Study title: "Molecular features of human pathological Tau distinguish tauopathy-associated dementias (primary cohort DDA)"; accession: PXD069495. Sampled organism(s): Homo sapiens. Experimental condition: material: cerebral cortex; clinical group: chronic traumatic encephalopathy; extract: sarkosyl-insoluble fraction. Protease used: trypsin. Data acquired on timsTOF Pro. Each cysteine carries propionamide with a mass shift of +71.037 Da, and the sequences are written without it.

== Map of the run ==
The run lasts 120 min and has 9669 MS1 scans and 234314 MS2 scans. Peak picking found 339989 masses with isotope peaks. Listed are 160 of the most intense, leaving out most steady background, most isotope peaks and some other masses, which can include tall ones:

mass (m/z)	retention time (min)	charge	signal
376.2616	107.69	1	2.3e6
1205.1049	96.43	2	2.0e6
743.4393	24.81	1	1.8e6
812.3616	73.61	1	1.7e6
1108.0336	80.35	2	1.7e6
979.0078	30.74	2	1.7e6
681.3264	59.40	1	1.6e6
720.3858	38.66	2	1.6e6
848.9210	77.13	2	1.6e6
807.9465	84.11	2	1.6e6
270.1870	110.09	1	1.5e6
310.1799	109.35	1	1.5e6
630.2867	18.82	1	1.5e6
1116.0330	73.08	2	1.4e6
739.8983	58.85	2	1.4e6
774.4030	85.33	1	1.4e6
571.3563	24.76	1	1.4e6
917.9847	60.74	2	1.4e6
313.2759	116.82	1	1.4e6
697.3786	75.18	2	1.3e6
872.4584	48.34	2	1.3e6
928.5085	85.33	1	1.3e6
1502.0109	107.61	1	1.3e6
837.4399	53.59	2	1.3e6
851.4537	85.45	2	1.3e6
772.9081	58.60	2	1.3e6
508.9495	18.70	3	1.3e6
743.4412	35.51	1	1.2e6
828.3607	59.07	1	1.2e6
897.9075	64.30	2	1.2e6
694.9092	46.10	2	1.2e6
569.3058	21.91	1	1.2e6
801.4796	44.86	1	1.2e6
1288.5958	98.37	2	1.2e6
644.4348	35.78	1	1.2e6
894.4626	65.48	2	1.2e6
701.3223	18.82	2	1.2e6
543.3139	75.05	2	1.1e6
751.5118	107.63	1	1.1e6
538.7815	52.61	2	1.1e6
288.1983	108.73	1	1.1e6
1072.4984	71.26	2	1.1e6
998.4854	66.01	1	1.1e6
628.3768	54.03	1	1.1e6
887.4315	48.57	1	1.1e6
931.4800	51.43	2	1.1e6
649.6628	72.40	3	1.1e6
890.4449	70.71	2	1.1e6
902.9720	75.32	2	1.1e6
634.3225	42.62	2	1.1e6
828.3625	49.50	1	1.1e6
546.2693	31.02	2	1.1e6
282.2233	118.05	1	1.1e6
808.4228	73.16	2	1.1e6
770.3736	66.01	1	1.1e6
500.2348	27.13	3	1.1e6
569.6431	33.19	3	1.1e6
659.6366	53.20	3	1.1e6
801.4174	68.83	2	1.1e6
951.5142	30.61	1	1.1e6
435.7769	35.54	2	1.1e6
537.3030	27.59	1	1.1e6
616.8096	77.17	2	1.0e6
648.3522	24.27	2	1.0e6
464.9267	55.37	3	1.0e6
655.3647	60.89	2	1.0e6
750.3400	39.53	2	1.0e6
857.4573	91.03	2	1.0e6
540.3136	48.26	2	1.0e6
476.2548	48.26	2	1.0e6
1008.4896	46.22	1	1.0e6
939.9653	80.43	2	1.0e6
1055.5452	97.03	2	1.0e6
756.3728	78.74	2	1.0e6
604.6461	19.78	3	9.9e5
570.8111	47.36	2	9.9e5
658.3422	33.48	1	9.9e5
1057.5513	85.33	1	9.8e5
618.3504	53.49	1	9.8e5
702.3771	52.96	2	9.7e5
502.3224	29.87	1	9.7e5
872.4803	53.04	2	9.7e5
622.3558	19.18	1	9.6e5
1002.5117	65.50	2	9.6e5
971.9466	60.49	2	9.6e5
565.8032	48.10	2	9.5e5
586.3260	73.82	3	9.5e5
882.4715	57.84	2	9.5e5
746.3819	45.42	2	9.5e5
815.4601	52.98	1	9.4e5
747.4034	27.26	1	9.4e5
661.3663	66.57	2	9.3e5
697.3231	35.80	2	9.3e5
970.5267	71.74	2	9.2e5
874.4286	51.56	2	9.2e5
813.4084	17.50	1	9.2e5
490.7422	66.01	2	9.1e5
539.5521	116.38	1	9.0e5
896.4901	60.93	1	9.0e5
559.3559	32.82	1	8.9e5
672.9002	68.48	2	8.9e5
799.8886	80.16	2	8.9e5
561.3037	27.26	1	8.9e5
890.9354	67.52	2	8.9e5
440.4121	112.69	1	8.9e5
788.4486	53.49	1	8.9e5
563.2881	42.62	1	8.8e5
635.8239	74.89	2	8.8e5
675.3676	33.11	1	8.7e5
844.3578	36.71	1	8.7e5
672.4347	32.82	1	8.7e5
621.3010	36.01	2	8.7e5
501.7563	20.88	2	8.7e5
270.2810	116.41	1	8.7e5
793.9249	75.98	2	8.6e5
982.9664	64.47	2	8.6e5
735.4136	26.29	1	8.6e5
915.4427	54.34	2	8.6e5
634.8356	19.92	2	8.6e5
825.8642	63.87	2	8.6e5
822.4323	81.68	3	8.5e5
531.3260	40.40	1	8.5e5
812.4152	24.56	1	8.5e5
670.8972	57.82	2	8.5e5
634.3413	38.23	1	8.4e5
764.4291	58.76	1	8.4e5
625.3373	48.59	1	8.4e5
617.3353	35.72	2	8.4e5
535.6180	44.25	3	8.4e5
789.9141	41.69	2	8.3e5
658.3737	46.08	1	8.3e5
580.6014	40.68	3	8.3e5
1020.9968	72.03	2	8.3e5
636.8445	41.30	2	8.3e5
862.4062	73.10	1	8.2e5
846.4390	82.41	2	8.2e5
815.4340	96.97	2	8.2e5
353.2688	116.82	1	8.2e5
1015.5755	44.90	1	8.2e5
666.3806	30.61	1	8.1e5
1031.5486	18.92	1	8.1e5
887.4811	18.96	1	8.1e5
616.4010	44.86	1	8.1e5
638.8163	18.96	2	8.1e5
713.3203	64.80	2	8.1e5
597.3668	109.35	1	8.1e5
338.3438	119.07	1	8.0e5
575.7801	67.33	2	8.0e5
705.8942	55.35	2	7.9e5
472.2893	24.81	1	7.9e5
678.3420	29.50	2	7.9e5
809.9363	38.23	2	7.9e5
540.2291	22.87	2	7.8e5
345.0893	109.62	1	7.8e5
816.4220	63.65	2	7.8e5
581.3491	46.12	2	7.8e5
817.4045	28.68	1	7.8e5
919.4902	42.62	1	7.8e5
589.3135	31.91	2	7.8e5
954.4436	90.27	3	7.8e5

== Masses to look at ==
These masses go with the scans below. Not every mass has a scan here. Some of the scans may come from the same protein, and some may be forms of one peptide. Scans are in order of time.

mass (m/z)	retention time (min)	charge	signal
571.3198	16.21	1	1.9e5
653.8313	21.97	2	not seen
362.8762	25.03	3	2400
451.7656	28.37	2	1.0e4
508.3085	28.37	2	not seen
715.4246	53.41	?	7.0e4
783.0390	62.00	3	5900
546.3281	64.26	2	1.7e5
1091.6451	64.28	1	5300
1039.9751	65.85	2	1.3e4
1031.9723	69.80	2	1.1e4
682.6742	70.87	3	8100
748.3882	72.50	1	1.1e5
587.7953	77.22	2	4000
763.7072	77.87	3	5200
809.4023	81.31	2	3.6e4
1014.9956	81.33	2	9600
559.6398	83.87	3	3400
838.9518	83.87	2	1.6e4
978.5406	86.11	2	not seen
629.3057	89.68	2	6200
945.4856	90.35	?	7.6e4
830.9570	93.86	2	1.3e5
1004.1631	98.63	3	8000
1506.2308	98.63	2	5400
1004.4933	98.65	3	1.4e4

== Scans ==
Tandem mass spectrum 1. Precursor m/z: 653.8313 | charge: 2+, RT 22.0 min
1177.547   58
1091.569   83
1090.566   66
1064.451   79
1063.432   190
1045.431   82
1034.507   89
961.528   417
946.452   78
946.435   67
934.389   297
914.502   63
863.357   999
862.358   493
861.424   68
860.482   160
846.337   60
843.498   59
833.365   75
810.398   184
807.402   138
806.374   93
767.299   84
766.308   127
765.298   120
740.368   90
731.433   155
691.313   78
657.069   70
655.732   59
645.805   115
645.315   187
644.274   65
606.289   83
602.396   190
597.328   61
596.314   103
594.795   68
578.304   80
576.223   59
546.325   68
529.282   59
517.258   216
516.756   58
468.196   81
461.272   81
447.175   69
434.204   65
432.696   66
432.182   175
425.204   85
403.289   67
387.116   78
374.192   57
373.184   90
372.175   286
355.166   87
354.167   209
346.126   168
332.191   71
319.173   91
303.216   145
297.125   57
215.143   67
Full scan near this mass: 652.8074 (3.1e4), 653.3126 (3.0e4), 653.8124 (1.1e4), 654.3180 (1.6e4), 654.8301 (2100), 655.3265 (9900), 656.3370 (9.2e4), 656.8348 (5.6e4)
Fragment matches: {"y2": 303.216, "b3": 346.126, "b4": 447.175, "b5": 576.223, "y10^2+": 596.314, "y5": 602.396, "precursor-NH3^2+": 645.315, "y6": 731.433, "y7": 860.482, "y8": 961.528, "y9": 1090.566, "y9 isotope": 1091.569}
Proposed sequence: N(deam)TETEESLVKR 98%

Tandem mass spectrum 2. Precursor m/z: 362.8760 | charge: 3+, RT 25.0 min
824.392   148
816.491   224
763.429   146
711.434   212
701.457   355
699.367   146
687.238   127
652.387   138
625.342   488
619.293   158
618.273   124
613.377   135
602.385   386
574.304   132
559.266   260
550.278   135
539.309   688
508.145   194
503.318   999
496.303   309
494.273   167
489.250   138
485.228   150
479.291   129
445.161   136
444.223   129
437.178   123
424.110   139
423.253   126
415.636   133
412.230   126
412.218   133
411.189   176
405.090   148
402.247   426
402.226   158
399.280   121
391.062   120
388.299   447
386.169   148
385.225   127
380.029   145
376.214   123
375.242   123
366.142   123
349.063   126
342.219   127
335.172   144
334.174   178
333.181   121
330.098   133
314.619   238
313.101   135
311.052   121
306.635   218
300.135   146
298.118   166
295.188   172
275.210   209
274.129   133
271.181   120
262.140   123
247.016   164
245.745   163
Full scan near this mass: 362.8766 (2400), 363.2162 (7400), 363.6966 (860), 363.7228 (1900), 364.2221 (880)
Fragment matches: {"y2": 275.210, "b4": 386.169, "y3": 388.299, "b5": 485.228, "y4": 503.318, "y5": 602.385, "y6": 701.457}
Proposed sequence: GDVNVVDLKK 99%

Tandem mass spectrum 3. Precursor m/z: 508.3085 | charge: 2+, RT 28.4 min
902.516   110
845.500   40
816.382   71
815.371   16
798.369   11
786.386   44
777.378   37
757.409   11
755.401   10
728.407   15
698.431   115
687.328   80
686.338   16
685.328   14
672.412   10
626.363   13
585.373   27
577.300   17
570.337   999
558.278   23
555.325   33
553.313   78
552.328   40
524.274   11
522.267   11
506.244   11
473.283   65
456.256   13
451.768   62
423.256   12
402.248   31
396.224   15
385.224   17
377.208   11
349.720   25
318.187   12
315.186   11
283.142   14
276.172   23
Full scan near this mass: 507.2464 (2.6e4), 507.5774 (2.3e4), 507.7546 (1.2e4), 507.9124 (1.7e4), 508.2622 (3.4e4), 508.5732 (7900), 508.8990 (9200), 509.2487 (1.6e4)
Fragment matches: {"FK internal": 276.172, "PAGG internal": 283.142, "b3": 318.187, "y7^2+": 349.720, "y4-NH3": 385.224, "PAGGI internal": 396.224, "y4": 402.248, "y8^2+": 423.256, "y9^2+": 451.768, "y5-NH3": 456.256, "y5": 473.283, "y6-NH3": 553.313, "y6": 570.337, "y7": 698.431, "b8": 728.407, "y8": 845.500, "y9": 902.516}
Proposed sequence: IGFKPAGGIR 99%

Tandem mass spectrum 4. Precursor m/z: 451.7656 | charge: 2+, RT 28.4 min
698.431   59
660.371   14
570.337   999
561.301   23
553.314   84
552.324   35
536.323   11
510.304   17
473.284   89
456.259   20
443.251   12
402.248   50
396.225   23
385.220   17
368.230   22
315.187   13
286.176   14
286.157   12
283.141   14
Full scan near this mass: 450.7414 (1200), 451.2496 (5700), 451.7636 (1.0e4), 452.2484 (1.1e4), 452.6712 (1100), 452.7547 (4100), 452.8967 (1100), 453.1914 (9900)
Against scan 3, this peptide measures about 113.09 Da lighter. The peaks in common include scan 3's y4, y5, y6 and y7.
Fragment matches: {"PAGG internal": 283.141, "b3-H2O": 315.187, "y4-NH3": 385.220, "PAGGI internal": 396.225, "y4": 402.248, "precursor-NH3^2+": 443.251, "y5-NH3": 456.259, "y5": 473.284, "y6-NH3": 553.314, "y6": 570.337, "y7": 698.431}
Proposed sequence: GFKPAGGIR 99%

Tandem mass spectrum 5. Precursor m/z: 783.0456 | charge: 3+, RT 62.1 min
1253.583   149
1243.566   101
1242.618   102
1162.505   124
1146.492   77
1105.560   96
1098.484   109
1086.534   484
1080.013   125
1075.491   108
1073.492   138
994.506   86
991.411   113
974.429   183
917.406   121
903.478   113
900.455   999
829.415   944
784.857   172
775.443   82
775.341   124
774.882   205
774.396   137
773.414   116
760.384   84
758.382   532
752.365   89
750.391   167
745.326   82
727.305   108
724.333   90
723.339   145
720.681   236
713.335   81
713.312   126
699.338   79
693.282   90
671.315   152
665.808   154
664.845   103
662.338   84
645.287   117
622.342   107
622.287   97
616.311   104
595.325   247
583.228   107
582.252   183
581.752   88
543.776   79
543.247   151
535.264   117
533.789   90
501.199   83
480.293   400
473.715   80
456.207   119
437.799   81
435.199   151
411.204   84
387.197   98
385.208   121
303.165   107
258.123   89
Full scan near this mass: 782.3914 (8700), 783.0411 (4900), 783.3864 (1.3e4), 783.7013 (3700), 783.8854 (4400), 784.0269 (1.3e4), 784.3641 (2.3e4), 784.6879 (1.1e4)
Fragment matches: {"WA internal": 258.123, "PTQE internal": 456.207, "y4": 480.293, "y9^2+": 543.776, "y5": 595.325, "b7-H2O": 713.312, "y6": 758.382, "y7": 829.415, "y8": 900.455, "y19^2+": 1080.013, "y9": 1086.534, "b11": 1162.505, "y11": 1242.618, "b12-H2O": 1243.566}
Proposed sequence: TSPTQESCTVGVWAAYDPVHK 90%

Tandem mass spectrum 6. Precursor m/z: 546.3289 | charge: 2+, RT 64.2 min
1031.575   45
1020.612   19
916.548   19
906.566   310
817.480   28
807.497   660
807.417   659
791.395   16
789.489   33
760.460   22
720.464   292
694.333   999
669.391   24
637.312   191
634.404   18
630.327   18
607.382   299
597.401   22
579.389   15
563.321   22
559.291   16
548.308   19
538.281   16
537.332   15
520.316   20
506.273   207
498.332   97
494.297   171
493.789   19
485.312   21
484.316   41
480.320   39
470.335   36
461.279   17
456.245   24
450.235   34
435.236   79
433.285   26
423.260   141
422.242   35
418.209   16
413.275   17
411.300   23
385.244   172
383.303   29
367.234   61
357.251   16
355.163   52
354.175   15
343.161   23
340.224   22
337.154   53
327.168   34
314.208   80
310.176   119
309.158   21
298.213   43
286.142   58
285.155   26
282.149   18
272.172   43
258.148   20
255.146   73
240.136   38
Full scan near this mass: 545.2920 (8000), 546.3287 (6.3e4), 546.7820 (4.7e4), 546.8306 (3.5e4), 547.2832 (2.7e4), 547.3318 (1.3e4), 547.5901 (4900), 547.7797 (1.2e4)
Fragment matches: {"b3": 285.155, "LLA internal": 298.213, "y2": 310.176, "SLL internal": 314.208, "b4-H2O": 354.175, "b4-NH3": 355.163, "SLLA internal": 385.244, "LLAL internal": 411.300, "VSLL internal": 413.275, "y3": 423.260, "LALY internal": 461.279, "y4": 494.297, "y5": 607.382, "b7": 669.391, "y6": 720.464, "y7-H2O": 789.489, "y7": 807.497, "y8": 906.566, "y9": 1020.612}
Proposed sequence: ANVSLLALYK 99%

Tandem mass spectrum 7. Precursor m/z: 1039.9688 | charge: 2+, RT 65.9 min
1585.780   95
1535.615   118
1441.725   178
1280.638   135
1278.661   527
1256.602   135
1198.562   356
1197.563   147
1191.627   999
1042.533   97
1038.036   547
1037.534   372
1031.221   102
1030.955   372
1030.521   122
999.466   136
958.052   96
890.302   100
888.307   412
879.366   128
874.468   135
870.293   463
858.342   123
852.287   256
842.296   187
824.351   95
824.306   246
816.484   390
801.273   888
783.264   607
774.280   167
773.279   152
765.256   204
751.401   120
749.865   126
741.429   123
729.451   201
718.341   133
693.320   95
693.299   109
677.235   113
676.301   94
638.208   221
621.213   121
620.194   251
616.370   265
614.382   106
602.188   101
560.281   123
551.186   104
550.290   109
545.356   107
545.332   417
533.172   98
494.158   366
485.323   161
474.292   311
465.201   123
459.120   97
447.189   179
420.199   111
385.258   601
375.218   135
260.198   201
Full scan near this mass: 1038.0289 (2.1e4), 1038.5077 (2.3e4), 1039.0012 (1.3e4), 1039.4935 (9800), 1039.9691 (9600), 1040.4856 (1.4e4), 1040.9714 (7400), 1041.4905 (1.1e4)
Fragment matches: {"y2": 260.198, "y4": 474.292, "b5": 494.158, "b6-H2O": 533.172, "y5": 545.332, "b6": 551.186, "y6": 616.370, "b7-H2O": 620.194, "b7": 638.208, "y7": 729.451, "a8": 773.279, "b8-H2O": 783.264, "b8": 801.273, "y8": 816.484, "b9-CH4SO": 824.306, "b9-H2O": 870.293, "b9": 888.307, "precursor-H2O^2+": 1030.955, "y11": 1191.627, "y12": 1278.661, "y13": 1441.725, "y15": 1585.780}
Proposed sequence: GSM(ox)SDGSYSPDYSLAAVDLK 99%

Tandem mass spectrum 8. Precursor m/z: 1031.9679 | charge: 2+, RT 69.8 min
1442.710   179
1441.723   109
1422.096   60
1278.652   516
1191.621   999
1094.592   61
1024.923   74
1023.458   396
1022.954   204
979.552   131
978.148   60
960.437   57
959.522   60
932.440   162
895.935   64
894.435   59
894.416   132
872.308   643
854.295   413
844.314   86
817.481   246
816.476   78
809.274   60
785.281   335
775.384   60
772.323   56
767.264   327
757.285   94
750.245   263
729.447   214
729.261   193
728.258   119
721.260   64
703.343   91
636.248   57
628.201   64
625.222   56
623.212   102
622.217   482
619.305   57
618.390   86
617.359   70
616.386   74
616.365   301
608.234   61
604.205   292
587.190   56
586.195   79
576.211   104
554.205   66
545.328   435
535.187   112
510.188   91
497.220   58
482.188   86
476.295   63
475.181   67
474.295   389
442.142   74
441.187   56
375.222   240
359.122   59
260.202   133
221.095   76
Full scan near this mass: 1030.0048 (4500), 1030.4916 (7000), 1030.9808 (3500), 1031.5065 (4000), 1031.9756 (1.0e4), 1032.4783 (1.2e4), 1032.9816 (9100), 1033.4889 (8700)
Relative to scan 7, this peptide measures about 16.00 Da lighter. The peaks in common include scan 7's y4, y5, y6, y7, y8, y11, y12 and y13. Moved by the same mass: that scan's b6 to 535.187, b7 to 622.217, b8 to 785.281, b9 to 872.308.
Fragment matches: {"y3": 375.222, "y4": 474.295, "b6": 535.187, "y5": 545.328, "b7-H2O": 604.205, "y6": 616.365, "b7": 622.217, "y7": 729.447, "a8": 757.285, "b8-H2O": 767.264, "b8": 785.281, "y8": 816.476, "a9": 844.314, "b9-H2O": 854.295, "b9": 872.308, "y17^2+": 894.416, "y9": 979.552, "precursor-H2O^2+": 1022.954, "precursor-NH3^2+": 1023.458, "y10": 1094.592, "y11": 1191.621, "y12": 1278.652, "y13": 1441.723}
Proposed sequence: GSMSDGSYSPDYSLAAVDLK 99%

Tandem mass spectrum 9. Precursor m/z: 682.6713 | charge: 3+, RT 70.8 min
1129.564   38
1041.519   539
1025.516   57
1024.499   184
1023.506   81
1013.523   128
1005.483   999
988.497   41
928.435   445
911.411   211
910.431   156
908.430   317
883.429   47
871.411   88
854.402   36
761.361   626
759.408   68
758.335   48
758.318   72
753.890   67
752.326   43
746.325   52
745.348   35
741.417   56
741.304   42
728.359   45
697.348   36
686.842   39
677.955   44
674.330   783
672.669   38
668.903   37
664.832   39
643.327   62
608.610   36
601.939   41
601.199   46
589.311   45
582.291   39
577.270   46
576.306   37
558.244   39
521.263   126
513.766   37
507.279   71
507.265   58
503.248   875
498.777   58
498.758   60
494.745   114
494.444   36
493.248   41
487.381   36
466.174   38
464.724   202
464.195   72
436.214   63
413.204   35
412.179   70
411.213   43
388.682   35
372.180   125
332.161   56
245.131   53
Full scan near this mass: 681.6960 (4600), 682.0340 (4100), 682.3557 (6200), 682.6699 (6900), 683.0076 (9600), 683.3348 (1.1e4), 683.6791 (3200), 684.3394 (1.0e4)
Fragment matches: {"PFS internal": 332.161, "y6-H2O^2+": 372.180, "b4-NH3": 412.179, "b8^2+": 436.214, "y3": 464.195, "b9^2+": 464.724, "y8^2+": 503.248, "b10^2+": 521.263, "b5": 558.244, "y4": 577.270, "b12^2+": 643.327, "y5": 674.330, "b13^2+": 686.842, "b7-NH3": 741.304, "b7": 758.335, "y6": 761.361, "b8-NH3": 854.402, "b8": 871.411, "y7": 908.430, "b9-H2O": 910.431, "b9-NH3": 911.411, "b9": 928.435, "y8": 1005.483, "a10": 1013.523, "b10-H2O": 1023.506, "b10-NH3": 1024.499, "b10": 1041.519}
Proposed sequence: QGDKEAELGLPFSPLCDR 99%

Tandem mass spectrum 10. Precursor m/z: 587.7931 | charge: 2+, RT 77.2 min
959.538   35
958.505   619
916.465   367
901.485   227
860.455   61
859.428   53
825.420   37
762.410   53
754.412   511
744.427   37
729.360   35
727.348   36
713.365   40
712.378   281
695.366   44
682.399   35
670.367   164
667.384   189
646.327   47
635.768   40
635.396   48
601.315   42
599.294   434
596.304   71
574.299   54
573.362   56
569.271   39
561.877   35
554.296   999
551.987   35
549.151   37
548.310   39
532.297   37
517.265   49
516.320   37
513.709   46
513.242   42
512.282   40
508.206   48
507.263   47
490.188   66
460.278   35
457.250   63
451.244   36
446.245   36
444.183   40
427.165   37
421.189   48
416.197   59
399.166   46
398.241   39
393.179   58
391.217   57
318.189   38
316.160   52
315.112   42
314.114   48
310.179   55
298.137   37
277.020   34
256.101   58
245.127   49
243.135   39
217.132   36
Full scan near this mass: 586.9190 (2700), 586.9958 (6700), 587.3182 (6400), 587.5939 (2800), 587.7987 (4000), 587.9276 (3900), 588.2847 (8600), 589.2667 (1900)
Fragment matches: {"y2": 310.179, "TGFS internal": 393.179, "y7^2+": 451.244, "y3": 457.250, "b5-H2O": 490.188, "b5": 508.206, "y4": 554.296, "y5": 667.384, "y6": 754.412, "y7": 901.485, "y8": 958.505}
Proposed sequence: DTGFSLPFYK 99%

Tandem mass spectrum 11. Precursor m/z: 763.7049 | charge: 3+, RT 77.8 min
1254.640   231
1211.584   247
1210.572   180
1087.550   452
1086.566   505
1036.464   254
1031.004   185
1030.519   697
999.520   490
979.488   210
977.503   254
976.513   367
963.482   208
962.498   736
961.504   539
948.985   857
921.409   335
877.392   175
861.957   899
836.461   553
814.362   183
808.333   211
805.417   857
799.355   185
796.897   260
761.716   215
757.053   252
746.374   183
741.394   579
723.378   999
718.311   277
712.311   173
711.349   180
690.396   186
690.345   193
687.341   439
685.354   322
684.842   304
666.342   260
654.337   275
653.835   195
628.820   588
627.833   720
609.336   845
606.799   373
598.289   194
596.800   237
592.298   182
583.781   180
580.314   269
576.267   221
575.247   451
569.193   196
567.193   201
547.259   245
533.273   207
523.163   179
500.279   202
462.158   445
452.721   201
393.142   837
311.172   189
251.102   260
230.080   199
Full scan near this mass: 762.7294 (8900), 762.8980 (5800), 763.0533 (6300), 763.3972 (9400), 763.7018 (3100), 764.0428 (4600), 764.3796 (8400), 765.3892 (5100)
Fragment matches: {"b2": 230.080, "SY internal": 251.102, "b3": 393.142, "b4": 567.193, "y5-NH3": 592.298, "y5": 609.336, "y11^2+": 627.833, "y12^2+": 684.842, "y6": 723.378, "y13^2+": 741.394, "y14-NH3^2+": 796.897, "y14^2+": 805.417, "b6": 808.333, "y7": 836.461, "y15^2+": 861.957, "b7": 921.409, "y16^2+": 948.985, "y8": 999.520, "y17^2+": 1030.519, "y9": 1086.566, "y18^2+": 1087.550, "y11": 1254.640}
Proposed sequence: DNYCLQINPASYINPDHLK 99%

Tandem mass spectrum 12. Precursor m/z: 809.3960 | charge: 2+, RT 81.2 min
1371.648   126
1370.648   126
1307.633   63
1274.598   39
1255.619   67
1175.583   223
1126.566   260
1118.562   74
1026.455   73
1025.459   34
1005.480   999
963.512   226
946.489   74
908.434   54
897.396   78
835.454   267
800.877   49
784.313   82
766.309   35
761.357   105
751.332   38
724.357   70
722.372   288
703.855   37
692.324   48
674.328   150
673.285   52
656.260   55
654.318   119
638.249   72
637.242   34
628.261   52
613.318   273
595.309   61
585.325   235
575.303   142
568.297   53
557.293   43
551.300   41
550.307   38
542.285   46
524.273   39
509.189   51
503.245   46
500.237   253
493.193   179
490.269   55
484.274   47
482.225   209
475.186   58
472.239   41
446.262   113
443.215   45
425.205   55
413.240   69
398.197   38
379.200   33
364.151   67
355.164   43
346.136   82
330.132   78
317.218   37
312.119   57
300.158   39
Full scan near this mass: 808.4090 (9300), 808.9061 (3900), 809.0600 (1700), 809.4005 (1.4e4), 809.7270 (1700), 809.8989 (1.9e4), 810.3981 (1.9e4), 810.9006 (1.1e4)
Relative to scan 9, the neutral mass is about 428.21 Da lighter. Shared peaks include that scan's y5, y6, y7, y8 and y8^2+. Shifted by that mass: scan 9's b10 to 613.318 (b6 here).
Fragment matches: {"ELG internal": 300.158, "b3-H2O": 312.119, "b3": 330.132, "ELGL internal": 413.240, "b4-H2O": 425.205, "b4": 443.215, "a5": 472.239, "b5-H2O": 482.225, "b5": 500.237, "y8^2+": 503.245, "a6": 585.325, "b6-H2O": 595.309, "b6": 613.318, "y5": 674.328, "y6": 761.357, "precursor-NH3^2+": 800.877, "y7": 908.434, "y8": 1005.480, "y9": 1118.562, "y10": 1175.583}
Proposed sequence: EAELGLPFSPLCDR 99%
Likely also present: FTDEYQLFEELGK, 2+, precursor 809.89. Ions: y3 317.218, b3 364.151, y4 446.262, b4 493.193, y5 575.303, b5 656.260, y6 722.372, b6 784.313, y7 835.454, b7 897.396, y8 963.512, y10 1255.619, y11 1370.648

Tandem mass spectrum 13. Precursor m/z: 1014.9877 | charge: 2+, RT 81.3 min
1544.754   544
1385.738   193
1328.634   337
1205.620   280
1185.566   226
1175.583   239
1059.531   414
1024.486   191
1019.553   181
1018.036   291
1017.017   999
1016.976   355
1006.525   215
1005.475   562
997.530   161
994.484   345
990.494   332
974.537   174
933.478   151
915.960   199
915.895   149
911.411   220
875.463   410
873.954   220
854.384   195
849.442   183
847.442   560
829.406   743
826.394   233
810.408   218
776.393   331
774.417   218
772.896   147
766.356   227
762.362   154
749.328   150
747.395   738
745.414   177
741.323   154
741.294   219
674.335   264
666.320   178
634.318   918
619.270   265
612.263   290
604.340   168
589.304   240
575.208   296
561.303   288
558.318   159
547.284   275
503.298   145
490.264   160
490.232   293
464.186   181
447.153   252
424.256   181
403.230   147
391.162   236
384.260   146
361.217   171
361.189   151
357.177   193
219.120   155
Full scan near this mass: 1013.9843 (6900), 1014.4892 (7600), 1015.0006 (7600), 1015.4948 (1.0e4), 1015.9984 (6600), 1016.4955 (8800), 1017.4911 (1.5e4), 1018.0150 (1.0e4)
Against scan 9, this peptide measures about 17.03 Da lighter. Recurring here: scan 9's y3, y5 and y8. Shifted by that mass: that scan's b7 to 741.294, b8 to 854.384, b9 to 911.411, b10 to 1024.486.
Fragment matches: {"y3": 464.186, "b6": 612.263, "y5": 674.335, "b7": 741.294, "a8": 826.394, "b8": 854.384, "b9": 911.411, "y8": 1005.475, "b10": 1024.486, "y10": 1175.583}
Proposed sequence: (pyro)-QGDKEAELGLPFSPLCDR 90%

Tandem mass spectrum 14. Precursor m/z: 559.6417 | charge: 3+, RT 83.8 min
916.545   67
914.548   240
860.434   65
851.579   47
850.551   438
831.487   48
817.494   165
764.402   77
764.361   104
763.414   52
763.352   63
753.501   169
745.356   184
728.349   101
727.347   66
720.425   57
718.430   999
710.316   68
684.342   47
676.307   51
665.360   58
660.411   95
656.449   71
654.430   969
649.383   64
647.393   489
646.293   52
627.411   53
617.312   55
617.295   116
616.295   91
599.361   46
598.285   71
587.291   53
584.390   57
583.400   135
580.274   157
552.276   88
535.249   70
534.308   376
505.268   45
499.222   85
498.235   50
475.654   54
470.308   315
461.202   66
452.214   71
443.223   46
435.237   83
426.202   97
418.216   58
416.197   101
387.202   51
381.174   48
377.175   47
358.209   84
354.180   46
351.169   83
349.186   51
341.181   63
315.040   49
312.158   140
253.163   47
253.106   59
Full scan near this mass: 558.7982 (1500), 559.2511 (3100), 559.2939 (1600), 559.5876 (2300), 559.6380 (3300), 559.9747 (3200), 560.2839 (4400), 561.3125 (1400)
Fragment matches: {"b3-H2O": 312.158, "y3-NH3": 418.216, "b4-H2O": 426.202, "y3": 435.237, "y4-CH4SO": 470.308, "y4": 534.308, "b6-H2O": 598.285, "b6": 616.295, "y5": 647.393, "y6-CH4SO": 654.430, "y12-H2O^2+": 665.360, "y6": 718.430, "b7-H2O": 745.356, "y7-CH4SO": 753.501, "b7": 763.352, "y7": 817.494, "y8-CH4SO": 850.551, "y8": 914.548}
Proposed sequence: ETVNATFPVAIVM(ox)LR 99%

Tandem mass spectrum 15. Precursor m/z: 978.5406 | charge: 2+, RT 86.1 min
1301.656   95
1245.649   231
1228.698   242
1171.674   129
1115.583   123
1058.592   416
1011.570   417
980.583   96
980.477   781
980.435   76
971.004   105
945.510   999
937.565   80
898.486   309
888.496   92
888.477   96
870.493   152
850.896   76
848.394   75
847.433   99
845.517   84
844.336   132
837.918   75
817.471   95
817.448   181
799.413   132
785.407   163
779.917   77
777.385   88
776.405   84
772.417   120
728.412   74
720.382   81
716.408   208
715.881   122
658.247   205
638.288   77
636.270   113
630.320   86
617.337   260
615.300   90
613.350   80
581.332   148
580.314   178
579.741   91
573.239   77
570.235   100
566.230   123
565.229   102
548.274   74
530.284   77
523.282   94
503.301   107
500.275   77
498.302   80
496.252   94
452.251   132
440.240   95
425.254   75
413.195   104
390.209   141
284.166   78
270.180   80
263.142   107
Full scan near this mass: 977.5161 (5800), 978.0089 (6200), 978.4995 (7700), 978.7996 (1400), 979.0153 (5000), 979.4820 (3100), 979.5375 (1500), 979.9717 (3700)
Fragment matches: {"b3": 270.180, "y3": 390.209, "y4": 503.301, "b6-H2O": 581.332, "y5": 617.337, "y6": 716.408, "b8": 785.407, "y7": 817.448, "a9": 870.493, "y8": 888.496, "b9": 898.486, "y9": 945.510, "b10": 1011.570, "y10": 1058.592, "y11": 1171.674, "y12": 1228.698}
Proposed sequence: VAVIDTEGLLGATVNLSQR 99%

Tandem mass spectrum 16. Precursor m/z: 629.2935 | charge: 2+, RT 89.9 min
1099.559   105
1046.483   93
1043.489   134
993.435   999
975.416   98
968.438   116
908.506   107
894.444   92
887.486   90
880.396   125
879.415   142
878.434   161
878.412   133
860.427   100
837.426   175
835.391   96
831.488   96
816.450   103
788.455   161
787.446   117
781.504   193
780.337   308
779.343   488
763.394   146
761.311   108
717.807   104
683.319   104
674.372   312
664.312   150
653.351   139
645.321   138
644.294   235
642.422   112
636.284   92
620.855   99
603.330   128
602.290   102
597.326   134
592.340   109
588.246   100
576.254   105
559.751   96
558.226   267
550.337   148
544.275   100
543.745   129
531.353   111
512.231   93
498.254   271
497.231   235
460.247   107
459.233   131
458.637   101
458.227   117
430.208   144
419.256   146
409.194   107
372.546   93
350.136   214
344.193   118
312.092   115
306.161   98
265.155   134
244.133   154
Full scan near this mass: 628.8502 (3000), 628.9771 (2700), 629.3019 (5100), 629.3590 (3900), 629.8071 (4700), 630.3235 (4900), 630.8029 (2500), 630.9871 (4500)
Fragment matches: {"y2": 265.155, "b4": 458.227, "b7": 878.412, "b7 isotope": 879.415, "b8-H2O": 975.416, "b8": 993.435, "y8": 1043.489}
Proposed sequence: DVDKWSFDVF 99%

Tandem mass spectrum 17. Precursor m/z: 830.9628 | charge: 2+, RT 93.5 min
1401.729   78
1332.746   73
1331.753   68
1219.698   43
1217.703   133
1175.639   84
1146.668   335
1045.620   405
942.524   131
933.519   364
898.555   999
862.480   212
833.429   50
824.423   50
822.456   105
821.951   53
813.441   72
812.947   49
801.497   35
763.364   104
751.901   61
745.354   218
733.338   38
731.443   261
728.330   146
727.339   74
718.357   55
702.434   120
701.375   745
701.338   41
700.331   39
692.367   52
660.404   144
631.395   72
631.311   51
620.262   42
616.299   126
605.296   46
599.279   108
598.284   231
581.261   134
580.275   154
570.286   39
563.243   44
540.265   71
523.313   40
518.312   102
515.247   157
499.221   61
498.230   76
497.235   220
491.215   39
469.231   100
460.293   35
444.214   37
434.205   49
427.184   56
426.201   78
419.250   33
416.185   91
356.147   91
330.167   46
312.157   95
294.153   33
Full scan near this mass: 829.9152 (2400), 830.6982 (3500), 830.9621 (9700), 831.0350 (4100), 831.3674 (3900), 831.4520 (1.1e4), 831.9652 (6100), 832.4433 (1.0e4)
Against scan 14, this peptide measures about 15.99 Da lighter. Recurring here: scan 14's b6 and b7. Shifted by that mass: that scan's y3 to 419.250, y4 to 518.312, y5 to 631.395, y6 to 702.434, y7 to 801.497.
Fragment matches: {"b3-H2O": 312.157, "b3": 330.167, "y3": 419.250, "b4-H2O": 426.201, "b4-NH3": 427.184, "NATF internal": 434.205, "b4": 444.214, "b5-H2O": 497.235, "b5": 515.247, "y4": 518.312, "y9^2+": 523.313, "b6-H2O": 598.284, "b6-NH3": 599.279, "b6": 616.299, "y5": 631.395, "y6": 702.434, "b7-H2O": 745.354, "b7": 763.364, "y7": 801.497, "precursor-H2O^2+": 821.951, "precursor-NH3^2+": 822.456, "y8": 898.555, "y9": 1045.620, "y10": 1146.668, "y11": 1217.703, "y12": 1331.753, "y12 isotope": 1332.746}
Proposed sequence: ETVNATFPVAIVMLR 99%

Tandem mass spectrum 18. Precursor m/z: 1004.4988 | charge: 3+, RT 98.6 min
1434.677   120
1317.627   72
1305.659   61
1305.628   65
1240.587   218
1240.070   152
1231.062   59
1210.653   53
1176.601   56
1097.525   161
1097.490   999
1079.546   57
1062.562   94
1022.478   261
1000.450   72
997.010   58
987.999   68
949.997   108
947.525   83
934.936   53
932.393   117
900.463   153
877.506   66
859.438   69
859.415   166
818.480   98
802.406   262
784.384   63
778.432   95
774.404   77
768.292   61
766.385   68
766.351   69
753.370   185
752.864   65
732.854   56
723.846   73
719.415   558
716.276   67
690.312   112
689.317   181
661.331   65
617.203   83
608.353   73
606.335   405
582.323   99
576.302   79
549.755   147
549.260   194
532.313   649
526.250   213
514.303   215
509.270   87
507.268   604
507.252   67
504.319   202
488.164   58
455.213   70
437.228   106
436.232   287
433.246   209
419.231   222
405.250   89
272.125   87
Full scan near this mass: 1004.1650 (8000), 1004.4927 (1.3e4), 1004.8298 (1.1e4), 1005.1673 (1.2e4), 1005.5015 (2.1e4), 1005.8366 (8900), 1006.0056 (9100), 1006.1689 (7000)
Fragment matches: {"a4": 405.250, "TAFV internal": 419.231, "b4": 433.246, "y4": 436.232, "EEND internal": 488.164, "a5": 504.319, "y5": 507.268, "b5-H2O": 514.303, "b5": 532.313, "y6": 606.335, "y7": 719.415, "y8": 818.480, "b8": 859.415, "y9": 947.525, "y10": 1062.562, "y11": 1176.601, "y22^2+": 1240.587, "y12": 1305.628, "b12": 1317.627, "y13": 1434.677}
Proposed sequence: ITAFVPN(deam)DGCLNFIEENDEVLVAGFGR 70%; or ITAFVPNDGCLNFIEENDEVLVAGFGR as its M+1 isotope 15%; or ITAFVPNDGCLN(deam)FIEENDEVLVAGFGR 10%

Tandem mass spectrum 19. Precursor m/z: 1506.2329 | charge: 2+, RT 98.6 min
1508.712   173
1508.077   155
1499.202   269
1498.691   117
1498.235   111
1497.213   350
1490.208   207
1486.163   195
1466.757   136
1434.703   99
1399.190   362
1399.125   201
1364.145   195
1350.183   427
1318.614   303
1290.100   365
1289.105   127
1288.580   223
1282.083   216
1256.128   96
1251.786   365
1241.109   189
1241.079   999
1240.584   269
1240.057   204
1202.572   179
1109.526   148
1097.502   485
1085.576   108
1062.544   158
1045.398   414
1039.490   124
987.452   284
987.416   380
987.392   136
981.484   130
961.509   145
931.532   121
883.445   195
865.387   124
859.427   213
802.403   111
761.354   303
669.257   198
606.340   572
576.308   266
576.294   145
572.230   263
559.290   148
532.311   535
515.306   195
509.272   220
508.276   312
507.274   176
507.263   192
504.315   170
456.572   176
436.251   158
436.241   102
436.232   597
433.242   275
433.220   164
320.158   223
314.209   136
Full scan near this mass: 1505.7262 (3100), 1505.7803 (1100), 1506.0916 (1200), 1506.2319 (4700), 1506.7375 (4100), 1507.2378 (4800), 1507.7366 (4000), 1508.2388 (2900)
Fragment matches: {"TAF internal": 320.158, "b4": 433.242, "y4": 436.232, "a5": 504.315, "y5": 507.263, "b5": 532.311, "y6": 606.340, "b8": 859.427, "y18-H2O^2+": 1039.490, "y10": 1062.544, "y22^2+": 1240.584, "y23^2+": 1290.100, "y13": 1434.703, "precursor-H2O^2+": 1497.213}
Proposed sequence: ITAFVPN(deam)DGCLNFIEENDEVLVAGFGR 50%; or ITAFVPNDGCLN(deam)FIEENDEVLVAGFGR 10%
Localization is not certain.

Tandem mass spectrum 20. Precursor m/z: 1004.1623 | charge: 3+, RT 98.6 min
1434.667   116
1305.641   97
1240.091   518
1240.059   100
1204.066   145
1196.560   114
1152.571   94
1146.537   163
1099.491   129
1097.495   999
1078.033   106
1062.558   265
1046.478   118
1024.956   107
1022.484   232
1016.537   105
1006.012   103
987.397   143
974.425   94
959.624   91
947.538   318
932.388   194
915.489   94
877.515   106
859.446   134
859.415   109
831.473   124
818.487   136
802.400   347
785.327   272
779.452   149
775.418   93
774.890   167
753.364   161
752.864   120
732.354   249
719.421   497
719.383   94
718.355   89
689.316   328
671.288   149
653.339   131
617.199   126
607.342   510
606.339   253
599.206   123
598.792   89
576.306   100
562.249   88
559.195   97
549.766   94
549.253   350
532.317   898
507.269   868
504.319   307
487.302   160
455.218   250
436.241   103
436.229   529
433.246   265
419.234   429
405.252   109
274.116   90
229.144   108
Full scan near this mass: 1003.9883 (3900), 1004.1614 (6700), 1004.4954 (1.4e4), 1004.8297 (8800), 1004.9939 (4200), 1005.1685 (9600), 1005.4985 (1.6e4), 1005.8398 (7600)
Fragment matches: {"a4": 405.252, "b4": 433.246, "y4": 436.229, "a5": 504.319, "y5": 507.269, "b5": 532.317, "CLNF internal": 549.253, "y6": 606.339, "PNDGCL internal": 671.288, "y7": 719.421, "y8": 818.487, "y9": 947.538, "y10": 1062.558, "y22^2+": 1240.091, "y12": 1305.641, "y13": 1434.667}
Proposed sequence: ITAFVPNDGCLNFIEENDEVLVAGFGR 90%

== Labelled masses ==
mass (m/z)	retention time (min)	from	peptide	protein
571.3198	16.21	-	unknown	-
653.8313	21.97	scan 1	N(deam)TETEESLVKR	GUK1
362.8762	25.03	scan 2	GDVNVVDLKK	PDE1A
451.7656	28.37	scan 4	GFKPAGGIR	DERA
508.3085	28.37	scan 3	IGFKPAGGIR	DERA
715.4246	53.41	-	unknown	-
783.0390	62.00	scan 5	TSPTQESCTVGVWAAYDPVHK	ZFYVE1
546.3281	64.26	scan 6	ANVSLLALYK	RPS23
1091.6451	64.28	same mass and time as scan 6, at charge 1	ANVSLLALYK	RPS23
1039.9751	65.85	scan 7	GSM(ox)SDGSYSPDYSLAAVDLK	PDE1A
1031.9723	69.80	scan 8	GSMSDGSYSPDYSLAAVDLK	PDE1A
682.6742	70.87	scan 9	QGDKEAELGLPFSPLCDR	PDE1A (or a close relative)
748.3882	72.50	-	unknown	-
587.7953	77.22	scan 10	DTGFSLPFYK	ITCH (or a close relative)
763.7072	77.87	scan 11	DNYCLQINPASYINPDHLK	ITCH
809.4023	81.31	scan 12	EAELGLPFSPLCDR	PDE1A (or a close relative)
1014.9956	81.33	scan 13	(pyro)-QGDKEAELGLPFSPLCDR	PDE1A (or a close relative)
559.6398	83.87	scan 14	ETVNATFPVAIVM(ox)LR	DERA
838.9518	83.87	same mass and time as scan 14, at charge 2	ETVNATFPVAIVM(ox)LR	DERA
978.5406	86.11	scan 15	VAVIDTEGLLGATVNLSQR	ZFYVE1
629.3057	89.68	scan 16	DVDKWSFDVF	PDE1A (or a close relative)
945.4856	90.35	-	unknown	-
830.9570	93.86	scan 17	ETVNATFPVAIVMLR	DERA
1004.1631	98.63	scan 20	ITAFVPNDGCLNFIEENDEVLVAGFGR	RPS23
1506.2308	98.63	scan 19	ITAFVPN(deam)DGCLNFIEENDEVLVAGFGR (uncertain)	RPS23, if the peptide is right
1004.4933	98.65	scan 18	ITAFVPN(deam)DGCLNFIEENDEVLVAGFGR (modification uncertain)	RPS23

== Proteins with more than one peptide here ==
- Scans 2, 7, 8, 9, 12, 13 and 16: 5 peptides of Dual specificity calcium/calmodulin-dependent 3',5'-cyclic nucleotide phosphodiesterase 1A (PDE1A, P54750). These scans cover residues 45-54, 156-165, 391-408 and 479-498 of its 535 residues. 3 of the peptides could also come from a close relative.
- Scans 3, 4, 14 and 17: 3 peptides of Deoxyribose-phosphate aldolase (DERA, Q9Y315). These scans cover residues 224-238 and 251-260 of its 318 residues.
- Scans 5 and 15: 2 peptides of Zinc finger FYVE domain-containing protein 1 (ZFYVE1, Q9HBF4). These scans cover residues 210-249 of its 777 residues.
- Scans 6, 18 and 20: 2 peptides of Small ribosomal subunit protein uS12 (RPS23, P62266). These scans cover residues 81-107 and 126-135 of its 143 residues. Scan 19 may belong here too.
- Scans 10 and 11: 2 peptides of E3 ubiquitin-protein ligase Itchy homolog (ITCH, Q96J02). These scans cover residues 618-636 and 656-665 of its 903 residues. 1 of the peptides could also come from a close relative.